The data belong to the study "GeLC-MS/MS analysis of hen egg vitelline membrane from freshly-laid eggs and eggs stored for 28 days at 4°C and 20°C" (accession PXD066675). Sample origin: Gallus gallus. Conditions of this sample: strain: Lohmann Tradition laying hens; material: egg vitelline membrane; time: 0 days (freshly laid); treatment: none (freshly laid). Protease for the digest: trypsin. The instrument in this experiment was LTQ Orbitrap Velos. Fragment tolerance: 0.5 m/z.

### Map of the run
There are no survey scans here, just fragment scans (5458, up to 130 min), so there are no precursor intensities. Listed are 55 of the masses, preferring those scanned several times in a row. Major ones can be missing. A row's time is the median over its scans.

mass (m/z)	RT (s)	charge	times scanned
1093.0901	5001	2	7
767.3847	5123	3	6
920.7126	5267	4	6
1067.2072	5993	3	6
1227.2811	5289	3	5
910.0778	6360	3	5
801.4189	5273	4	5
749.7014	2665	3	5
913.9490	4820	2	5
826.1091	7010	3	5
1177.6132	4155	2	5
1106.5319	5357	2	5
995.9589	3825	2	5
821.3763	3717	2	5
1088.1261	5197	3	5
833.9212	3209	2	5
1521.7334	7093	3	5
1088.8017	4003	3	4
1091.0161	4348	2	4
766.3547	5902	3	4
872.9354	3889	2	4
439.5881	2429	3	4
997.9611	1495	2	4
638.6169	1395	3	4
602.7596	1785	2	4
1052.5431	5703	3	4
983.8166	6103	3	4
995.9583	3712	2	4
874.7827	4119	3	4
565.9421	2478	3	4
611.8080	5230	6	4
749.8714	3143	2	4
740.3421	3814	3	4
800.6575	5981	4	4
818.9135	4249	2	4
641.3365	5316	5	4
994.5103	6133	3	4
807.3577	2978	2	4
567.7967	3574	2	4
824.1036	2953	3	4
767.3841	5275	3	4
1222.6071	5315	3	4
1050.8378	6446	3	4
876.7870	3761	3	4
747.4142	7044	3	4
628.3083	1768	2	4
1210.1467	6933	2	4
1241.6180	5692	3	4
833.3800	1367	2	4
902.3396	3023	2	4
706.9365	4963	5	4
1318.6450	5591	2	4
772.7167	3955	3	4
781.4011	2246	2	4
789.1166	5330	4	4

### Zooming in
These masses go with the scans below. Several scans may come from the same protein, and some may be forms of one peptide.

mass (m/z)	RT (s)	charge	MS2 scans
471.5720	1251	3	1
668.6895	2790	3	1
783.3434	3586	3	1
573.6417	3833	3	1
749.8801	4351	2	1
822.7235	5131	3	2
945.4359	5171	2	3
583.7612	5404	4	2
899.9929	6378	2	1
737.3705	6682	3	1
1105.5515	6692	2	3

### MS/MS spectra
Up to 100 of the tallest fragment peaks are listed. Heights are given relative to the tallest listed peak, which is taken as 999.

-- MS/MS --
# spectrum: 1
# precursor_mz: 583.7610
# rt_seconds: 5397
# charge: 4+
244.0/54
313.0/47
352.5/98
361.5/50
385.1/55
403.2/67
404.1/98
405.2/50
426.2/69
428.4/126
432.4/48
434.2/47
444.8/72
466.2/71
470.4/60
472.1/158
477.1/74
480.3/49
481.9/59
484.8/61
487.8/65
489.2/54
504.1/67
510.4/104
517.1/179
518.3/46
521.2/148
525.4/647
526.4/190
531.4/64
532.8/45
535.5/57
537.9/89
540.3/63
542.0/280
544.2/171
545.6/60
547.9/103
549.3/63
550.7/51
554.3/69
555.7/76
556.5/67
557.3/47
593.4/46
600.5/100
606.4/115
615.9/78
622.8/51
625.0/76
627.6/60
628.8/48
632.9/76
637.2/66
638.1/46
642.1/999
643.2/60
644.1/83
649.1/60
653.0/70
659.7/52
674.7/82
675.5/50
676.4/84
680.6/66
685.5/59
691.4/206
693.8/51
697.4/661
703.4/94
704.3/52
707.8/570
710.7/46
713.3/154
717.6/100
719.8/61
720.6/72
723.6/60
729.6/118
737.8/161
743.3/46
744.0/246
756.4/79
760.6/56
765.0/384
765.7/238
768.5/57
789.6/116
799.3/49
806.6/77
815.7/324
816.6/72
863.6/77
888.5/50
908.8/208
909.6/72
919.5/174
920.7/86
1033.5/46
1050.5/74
Assignments: y5 = 540.3, y10²⁺ = 542.0, y12²⁺ = 642.1, y12³⁺ = 428.4, y13³⁺ = 472.1, y14²⁺ = 765.0, y14³⁺ = 510.4, y15²⁺ = 815.7, y15³⁺ = 544.2, y16²⁺ = 908.8, y18³⁺ = 697.4, b2 = 244.0, b3 = 404.1, b4 = 517.1, b5 = 703.4, b7 = 919.5, b8 = 1050.5, b19³⁺ = 729.6, b5 13C = 704.3, b7 13C = 920.7
Top candidate: NEC[+57.0215]IWTDMLSNFGHSGHQAK
Confidence: 0.99
Other candidates: none
Protein: Metalloproteinase inhibitor 3 (TIMP3, P26652)

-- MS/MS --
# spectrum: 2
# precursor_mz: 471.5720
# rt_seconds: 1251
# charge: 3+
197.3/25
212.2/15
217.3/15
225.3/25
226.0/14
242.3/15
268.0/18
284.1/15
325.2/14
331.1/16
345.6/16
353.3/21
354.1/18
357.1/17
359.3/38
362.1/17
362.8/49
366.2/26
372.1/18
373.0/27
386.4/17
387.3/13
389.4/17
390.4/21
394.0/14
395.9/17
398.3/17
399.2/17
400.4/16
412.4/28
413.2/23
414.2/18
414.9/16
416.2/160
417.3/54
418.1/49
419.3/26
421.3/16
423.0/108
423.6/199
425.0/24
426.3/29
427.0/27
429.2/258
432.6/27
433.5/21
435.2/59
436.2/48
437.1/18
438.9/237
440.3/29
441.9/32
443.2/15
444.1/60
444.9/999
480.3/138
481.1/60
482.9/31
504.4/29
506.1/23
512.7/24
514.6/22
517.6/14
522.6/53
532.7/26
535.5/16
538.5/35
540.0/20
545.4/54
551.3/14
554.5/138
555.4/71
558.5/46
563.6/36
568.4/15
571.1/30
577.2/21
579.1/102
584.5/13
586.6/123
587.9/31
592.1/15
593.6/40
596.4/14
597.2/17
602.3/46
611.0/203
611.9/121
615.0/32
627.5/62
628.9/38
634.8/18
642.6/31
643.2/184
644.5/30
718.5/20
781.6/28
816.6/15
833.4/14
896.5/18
Assignments: y4 = 480.3, y5 = 627.5, y6²⁺ = 362.8, y10²⁺ = 586.6, y11²⁺ = 643.2, y11³⁺ = 429.2, b11-H2O²⁺ = 611.0, y4 13C = 481.1
Top candidate: KLM[+15.9949]KDGPFGTM[+15.9949]R
Confidence: 0.99
Other candidates: none
Protein: Metalloproteinase inhibitor 3 (TIMP3, P26652)

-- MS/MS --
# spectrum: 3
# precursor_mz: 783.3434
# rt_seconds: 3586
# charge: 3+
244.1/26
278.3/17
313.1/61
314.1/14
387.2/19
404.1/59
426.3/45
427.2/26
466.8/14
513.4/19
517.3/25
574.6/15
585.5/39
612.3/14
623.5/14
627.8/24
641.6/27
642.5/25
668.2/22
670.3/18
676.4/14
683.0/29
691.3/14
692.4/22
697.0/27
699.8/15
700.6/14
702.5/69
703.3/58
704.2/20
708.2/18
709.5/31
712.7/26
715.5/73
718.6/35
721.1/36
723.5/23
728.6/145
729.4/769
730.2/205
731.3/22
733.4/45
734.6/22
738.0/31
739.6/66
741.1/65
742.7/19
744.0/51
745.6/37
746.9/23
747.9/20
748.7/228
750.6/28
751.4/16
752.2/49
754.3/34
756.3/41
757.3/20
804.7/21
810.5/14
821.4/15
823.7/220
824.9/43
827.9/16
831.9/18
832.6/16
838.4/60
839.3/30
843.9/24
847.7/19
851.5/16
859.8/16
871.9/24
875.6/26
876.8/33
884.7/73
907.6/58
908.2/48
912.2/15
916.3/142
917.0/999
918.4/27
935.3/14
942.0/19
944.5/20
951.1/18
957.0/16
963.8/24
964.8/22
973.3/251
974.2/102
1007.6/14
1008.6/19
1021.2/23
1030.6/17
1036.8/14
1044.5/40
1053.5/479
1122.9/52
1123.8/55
Relative to scan 1, this peptide measures about 15.99 Da heavier. Recurring here: that scan's b2, b3 and b4. Shifted by that mass, divided by the ion's charge: scan 1's y15²⁺ to 823.7.
Assignments: y11²⁺ = 585.5, y13²⁺ = 715.5, y15²⁺ = 823.7, y16²⁺ = 916.3, y17²⁺ = 973.3, b2 = 244.1, b3 = 404.1, b4 = 517.3
Top candidate: NEC[+57.0215]IWTDM[+15.9949]LSNFGHSGHQAK
Confidence: 0.98
Other candidates: none
Protein: Metalloproteinase inhibitor 3 (TIMP3, P26652)

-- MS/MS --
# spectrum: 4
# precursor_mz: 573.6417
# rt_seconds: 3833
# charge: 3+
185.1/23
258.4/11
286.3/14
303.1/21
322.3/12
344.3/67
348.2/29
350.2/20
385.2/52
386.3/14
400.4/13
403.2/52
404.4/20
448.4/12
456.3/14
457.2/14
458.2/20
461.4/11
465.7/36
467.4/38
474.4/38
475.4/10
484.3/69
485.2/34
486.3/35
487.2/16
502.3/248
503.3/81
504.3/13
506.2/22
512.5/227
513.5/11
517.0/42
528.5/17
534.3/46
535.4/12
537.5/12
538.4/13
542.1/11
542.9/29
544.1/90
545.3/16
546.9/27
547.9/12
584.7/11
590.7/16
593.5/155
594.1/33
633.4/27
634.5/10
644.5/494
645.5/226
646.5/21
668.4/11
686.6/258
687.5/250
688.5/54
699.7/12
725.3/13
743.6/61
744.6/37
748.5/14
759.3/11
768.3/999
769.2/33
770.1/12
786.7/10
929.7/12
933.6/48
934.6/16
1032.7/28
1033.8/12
Assignments: y6²⁺ = 344.3, y9²⁺ = 486.3, y10²⁺ = 544.1, y11²⁺ = 593.5, y12²⁺ = 686.6, y13²⁺ = 768.3, y13³⁺ = 512.5, b2 = 185.1, b3 = 348.2, b4 = 534.3, b5 = 633.4, b7²⁺ = 403.2, b8 = 933.6, b8²⁺ = 467.4, b9 = 1032.7, b9²⁺ = 517.0, b13²⁺ = 743.6, b4 13C = 535.4, b5 13C = 634.5, b8 13C = 934.6, b9 13C = 1033.8
Top candidate: ALYWVDGKVPEQVSK
Confidence: 0.99
Other candidates: none
Protein: Apolipoprotein B (APOB, A0A8V0XV56)

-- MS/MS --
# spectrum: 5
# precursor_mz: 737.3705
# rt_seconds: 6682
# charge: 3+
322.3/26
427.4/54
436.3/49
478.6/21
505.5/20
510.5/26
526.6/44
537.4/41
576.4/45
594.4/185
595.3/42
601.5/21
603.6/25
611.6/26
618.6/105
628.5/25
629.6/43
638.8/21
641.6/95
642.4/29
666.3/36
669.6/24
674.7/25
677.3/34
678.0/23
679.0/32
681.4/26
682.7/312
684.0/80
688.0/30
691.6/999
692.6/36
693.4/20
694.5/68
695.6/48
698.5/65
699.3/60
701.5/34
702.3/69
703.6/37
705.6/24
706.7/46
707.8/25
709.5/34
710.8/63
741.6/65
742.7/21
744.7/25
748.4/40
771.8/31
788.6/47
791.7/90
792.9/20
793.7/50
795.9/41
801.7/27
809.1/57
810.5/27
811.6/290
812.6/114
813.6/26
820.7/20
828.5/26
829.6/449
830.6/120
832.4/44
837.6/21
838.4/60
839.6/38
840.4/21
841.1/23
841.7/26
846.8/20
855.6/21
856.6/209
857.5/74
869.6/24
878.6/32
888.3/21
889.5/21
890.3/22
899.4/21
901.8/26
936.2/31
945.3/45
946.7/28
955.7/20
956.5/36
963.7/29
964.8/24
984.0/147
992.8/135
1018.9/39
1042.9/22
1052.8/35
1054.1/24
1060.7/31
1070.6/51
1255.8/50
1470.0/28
Assignments: y2 = 322.3, y3 = 436.3, y4 = 537.4, y5 = 594.4, y6 = 741.6, y7 = 856.6, y9 = 1070.6, y12²⁺ = 691.6, y14²⁺ = 791.7, y15²⁺ = 841.1, y18²⁺ = 992.8, b8 = 829.6, b12 = 1255.8, y12-H2O²⁺ = 682.7, b7-H2O = 698.5, b8-H2O = 811.6, y5 13C = 595.3, y6 13C = 742.7, b8-H2O 13C = 812.6, b8 13C = 830.6, y7 13C = 857.5
Top candidate: ILTSDVSIPDVDVDFGTNFR
Confidence: 0.99
Other candidates: none
Protein: Apolipoprotein B (APOB, A0A8V0XV56)

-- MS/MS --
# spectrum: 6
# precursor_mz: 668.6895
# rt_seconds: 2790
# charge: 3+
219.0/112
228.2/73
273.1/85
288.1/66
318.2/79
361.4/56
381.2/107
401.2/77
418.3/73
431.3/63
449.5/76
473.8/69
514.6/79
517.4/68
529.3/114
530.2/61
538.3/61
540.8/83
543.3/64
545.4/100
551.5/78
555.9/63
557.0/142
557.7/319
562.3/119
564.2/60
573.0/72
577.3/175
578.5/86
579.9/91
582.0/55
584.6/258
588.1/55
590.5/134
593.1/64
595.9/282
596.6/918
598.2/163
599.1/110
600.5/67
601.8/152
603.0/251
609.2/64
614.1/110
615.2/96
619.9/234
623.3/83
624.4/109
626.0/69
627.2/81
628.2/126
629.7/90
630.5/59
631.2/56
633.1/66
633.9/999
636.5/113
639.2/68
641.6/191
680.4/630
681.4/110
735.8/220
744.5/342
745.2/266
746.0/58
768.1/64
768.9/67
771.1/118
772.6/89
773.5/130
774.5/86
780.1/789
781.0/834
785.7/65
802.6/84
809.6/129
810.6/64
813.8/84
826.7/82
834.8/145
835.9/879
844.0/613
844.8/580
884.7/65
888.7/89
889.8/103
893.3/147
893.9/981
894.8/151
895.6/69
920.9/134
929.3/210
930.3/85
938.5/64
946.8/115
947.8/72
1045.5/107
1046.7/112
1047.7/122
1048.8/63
Assignments: y6 = 680.4, y7 = 809.6, y10²⁺ = 601.8, y13²⁺ = 744.5, y14²⁺ = 780.1, y15²⁺ = 844.0, y16²⁺ = 893.9, b2 = 219.0, b3 = 318.2, b5 = 517.4, b8 = 802.6, b11²⁺ = 598.2, b6-H2O = 628.2, y6 13C = 681.4, y7 13C = 810.6
Top candidate: FAVQAEGVKQHEATLTFK
Confidence: 0.99
Other candidates: none
Protein: Apolipoprotein B (APOB, A0A8V0XV56)

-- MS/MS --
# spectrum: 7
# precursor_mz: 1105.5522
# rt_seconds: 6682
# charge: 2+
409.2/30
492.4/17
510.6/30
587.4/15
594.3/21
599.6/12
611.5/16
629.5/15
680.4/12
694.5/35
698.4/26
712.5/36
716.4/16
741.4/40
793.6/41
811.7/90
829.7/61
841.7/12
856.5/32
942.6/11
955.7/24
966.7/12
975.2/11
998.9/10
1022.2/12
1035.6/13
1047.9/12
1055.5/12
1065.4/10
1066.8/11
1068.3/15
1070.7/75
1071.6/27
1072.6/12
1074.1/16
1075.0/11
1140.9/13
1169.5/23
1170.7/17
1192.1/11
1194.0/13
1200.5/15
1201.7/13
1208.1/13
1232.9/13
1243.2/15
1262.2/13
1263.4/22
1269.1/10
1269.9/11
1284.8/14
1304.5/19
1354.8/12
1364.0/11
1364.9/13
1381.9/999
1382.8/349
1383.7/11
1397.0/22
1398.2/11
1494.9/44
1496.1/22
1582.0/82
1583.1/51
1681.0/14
The same neutral mass as scan 5, at another charge and at about the same time. Recurring here: scan 5's b8, y5, y6, y7 and y9.
Assignments: y5 = 594.3, y6 = 741.4, y7 = 856.5, y8 = 955.7, y9 = 1070.7, y12 = 1381.9, y13 = 1494.9, y14 = 1582.0, b8 = 829.7, b7-H2O = 698.4, b8-H2O = 811.7, y9 13C = 1071.6, y12 13C = 1382.8, y13 13C = 1496.1, y14 13C = 1583.1
Top candidate: ILTSDVSIPDVDVDFGTNFR
Confidence: 0.99
Other candidates: none
Protein: Apolipoprotein B (APOB, A0A8V0XV56)

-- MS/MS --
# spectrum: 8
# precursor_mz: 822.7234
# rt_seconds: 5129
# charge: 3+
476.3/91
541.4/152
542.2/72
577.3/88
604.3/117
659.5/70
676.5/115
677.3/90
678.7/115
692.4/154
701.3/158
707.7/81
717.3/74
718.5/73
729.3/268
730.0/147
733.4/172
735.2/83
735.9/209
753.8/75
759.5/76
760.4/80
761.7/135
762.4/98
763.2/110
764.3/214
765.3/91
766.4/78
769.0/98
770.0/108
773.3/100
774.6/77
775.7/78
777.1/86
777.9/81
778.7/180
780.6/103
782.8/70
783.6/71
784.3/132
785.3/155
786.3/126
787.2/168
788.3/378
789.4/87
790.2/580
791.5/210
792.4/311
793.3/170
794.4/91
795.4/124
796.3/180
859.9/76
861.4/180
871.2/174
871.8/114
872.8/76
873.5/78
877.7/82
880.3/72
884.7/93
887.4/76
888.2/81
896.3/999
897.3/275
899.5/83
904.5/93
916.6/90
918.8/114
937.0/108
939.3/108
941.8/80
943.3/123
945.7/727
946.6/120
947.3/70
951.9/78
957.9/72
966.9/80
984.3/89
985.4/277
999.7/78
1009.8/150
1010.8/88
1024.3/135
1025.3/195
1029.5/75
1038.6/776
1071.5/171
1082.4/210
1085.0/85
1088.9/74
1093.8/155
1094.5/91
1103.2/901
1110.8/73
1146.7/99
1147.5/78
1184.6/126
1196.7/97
Assignments: y3 = 476.3, y4 = 604.3, y5 = 733.4, y6 = 896.3, y7 = 1082.4, y9²⁺ = 678.7, y14²⁺ = 945.7, y18³⁺ = 790.2, b5 = 577.3, b17²⁺ = 1088.9, b18²⁺ = 1146.7, y6 13C = 897.3
Top candidate: VYEGKVYTGLC[+57.0215]NWYEKWDR
Confidence: 0.99
Other candidates: none
Protein: Metalloproteinase inhibitor 3 (TIMP3, P26652)

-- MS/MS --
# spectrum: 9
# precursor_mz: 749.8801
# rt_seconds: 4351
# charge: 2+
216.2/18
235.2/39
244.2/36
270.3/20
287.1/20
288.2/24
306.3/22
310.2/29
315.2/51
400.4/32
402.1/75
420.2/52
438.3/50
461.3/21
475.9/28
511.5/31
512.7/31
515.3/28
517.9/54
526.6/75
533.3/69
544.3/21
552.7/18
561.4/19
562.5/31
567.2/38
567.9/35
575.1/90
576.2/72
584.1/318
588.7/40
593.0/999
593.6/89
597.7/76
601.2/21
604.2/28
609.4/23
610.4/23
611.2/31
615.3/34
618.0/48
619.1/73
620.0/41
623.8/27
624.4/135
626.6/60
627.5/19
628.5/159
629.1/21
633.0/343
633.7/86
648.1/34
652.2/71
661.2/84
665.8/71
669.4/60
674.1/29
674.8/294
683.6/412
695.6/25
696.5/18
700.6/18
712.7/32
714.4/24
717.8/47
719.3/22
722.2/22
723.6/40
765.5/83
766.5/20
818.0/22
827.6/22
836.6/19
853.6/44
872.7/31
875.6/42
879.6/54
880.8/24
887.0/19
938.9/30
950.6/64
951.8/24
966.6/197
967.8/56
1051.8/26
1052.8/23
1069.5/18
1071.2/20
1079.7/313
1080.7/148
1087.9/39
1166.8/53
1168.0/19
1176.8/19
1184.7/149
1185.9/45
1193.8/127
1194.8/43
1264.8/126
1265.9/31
Assignments: y2 = 235.2, y3 = 306.3, y4 = 420.2, y5 = 533.3, y8 = 875.6, y11 = 1184.7, y11²⁺ = 593.0, b2 = 244.2, b3 = 315.2, b6 = 624.4, b8 = 853.6, b9 = 966.6, b10 = 1079.7, b11 = 1193.8, b12 = 1264.8, b12²⁺ = 633.0, b13²⁺ = 683.6, y3-H2O = 288.2, y5-H2O = 515.3, y11-H2O = 1166.8, y11-H2O²⁺ = 584.1, a2 = 216.2, y6-H2O or y12²⁺ = 628.5, b9 13C = 967.8, b10 13C = 1080.7, y11-H2O 13C = 1168.0, y11 13C = 1185.9, b11 13C = 1194.8, b12 13C = 1265.9
Top candidate: GWAPPDKTIINATD
Confidence: 0.99
Other candidates: none
Protein: Metalloproteinase inhibitor 3 (TIMP3, P26652)

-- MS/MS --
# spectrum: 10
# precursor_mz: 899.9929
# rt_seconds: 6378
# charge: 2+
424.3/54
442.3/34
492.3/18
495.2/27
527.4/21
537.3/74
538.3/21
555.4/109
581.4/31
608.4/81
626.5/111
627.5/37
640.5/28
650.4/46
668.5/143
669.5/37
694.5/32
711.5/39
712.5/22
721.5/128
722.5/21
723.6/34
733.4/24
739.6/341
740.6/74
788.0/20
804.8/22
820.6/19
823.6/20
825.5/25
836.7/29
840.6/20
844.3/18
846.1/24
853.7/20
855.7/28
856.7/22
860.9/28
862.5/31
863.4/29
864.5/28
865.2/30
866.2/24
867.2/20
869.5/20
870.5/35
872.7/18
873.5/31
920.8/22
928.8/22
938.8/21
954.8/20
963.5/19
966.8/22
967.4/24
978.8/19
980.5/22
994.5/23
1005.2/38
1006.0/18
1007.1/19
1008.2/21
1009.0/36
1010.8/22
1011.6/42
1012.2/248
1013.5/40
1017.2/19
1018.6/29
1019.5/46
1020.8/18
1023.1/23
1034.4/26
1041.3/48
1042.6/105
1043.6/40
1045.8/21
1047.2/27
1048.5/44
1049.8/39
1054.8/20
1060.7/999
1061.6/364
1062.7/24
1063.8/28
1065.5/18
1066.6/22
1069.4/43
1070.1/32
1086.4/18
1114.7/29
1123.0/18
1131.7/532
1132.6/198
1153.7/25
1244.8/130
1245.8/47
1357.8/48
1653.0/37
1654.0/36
Assignments: y6 = 733.4, y7 = 862.5, y9 = 1060.7, y10 = 1131.7, y11 = 1244.8, y12 = 1357.8, b5 = 442.3, b6 = 555.4, b7 = 668.5, b8 = 739.6, b9 = 836.7, b16 = 1653.0, y9-H2O = 1042.6, y10-NH3 = 1114.7, b5-H2O = 424.3, b7-H2O = 650.4, b8-H2O = 721.5, a6 = 527.4, a7 = 640.5, b7 13C = 669.5, b8-H2O 13C = 722.5, b8 13C = 740.6, y9 13C = 1061.6, y10 13C = 1132.6, y11 13C = 1245.8, b16 13C = 1654.0
Top candidate: GIISALLAPTETEENIK
Confidence: 0.99
Other candidates: none
Protein: Apolipoprotein B (APOB, A0A8V0XV56)

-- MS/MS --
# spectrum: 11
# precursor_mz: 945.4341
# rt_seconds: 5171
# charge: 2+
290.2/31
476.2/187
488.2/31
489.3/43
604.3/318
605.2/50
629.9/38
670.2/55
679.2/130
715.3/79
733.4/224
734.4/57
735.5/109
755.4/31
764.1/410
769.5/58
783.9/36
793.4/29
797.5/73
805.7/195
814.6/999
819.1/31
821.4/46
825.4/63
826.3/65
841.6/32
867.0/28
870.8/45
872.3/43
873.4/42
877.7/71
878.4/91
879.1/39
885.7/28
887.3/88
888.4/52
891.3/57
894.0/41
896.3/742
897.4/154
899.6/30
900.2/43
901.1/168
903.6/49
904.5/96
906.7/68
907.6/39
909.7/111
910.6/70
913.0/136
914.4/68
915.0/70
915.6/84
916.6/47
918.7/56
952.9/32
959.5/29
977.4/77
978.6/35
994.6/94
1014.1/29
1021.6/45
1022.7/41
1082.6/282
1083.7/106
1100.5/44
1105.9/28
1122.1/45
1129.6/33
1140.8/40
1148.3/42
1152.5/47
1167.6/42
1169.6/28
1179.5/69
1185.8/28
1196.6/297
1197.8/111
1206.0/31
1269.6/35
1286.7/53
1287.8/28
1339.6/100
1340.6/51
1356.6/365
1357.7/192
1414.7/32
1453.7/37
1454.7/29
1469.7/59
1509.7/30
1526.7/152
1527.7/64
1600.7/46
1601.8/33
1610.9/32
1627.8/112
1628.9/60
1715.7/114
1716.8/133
Against scan 8, this peptide measures about 576.29 Da lighter. Recurring here: scan 8's y3, y4, y5, y7 and y9²⁺.
Assignments: y2 = 290.2, y3 = 476.2, y4 = 604.3, y5 = 733.4, y7 = 1082.6, y8 = 1196.6, y9 = 1356.6, y9²⁺ = 679.2, y10 = 1469.7, y10²⁺ = 735.5, y11 = 1526.7, y11²⁺ = 764.1, y12 = 1627.8, y12²⁺ = 814.6, b8 = 994.6, b10 = 1286.7, b11 = 1414.7, b12 = 1600.7, b13 = 1715.7, y5-H2O = 715.3, y6-H2O = 878.4, y8-NH3 = 1179.5, y9-NH3 = 1339.6, y11-NH3 = 1509.7, y12-H2O²⁺ = 805.7, b8-NH3 = 977.4, b10-NH3 = 1269.6, y13²⁺ or y6 = 896.3, y4 13C = 605.2, y5 13C = 734.4, y7 13C = 1083.7, y8 13C = 1197.8, b10 13C = 1287.8, y9-NH3 13C = 1340.6, y9 13C = 1357.7, y11 13C = 1527.7, b12 13C = 1601.8, y12 13C = 1628.9, b13 13C = 1716.8
Top candidate: VYTGLC[+57.0215]NWYEKWDR
Confidence: 0.99
Other candidates: none
Protein: Metalloproteinase inhibitor 3 (TIMP3, P26652)

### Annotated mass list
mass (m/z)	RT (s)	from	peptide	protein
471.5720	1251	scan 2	KLM[+15.9949]KDGPFGTM[+15.9949]R	TIMP3
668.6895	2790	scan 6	FAVQAEGVKQHEATLTFK	APOB
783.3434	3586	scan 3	NEC[+57.0215]IWTDM[+15.9949]LSNFGHSGHQAK	TIMP3
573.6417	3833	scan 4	ALYWVDGKVPEQVSK	APOB
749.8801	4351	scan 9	GWAPPDKTIINATD	TIMP3
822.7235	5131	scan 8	VYEGKVYTGLC[+57.0215]NWYEKWDR	TIMP3
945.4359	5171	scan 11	VYTGLC[+57.0215]NWYEKWDR	TIMP3
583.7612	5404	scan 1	NEC[+57.0215]IWTDMLSNFGHSGHQAK	TIMP3
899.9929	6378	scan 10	GIISALLAPTETEENIK	APOB
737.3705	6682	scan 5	ILTSDVSIPDVDVDFGTNFR	APOB
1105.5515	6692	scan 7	ILTSDVSIPDVDVDFGTNFR	APOB

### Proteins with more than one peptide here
- Scans 1, 2, 3, 8, 9 and 11: 5 peptides of Metalloproteinase inhibitor 3 (TIMP3, P26652). These scans cover residues 51-62, 109-127, 162-181 and 198-211 of its 212 residues.
- Scans 4, 5, 6, 7 and 10: 4 peptides of Apolipoprotein B (APOB, A0A8V0XV56). These scans cover residues 151-167, 710-724, 1027-1044 and 1051-1070 of its 4631 residues.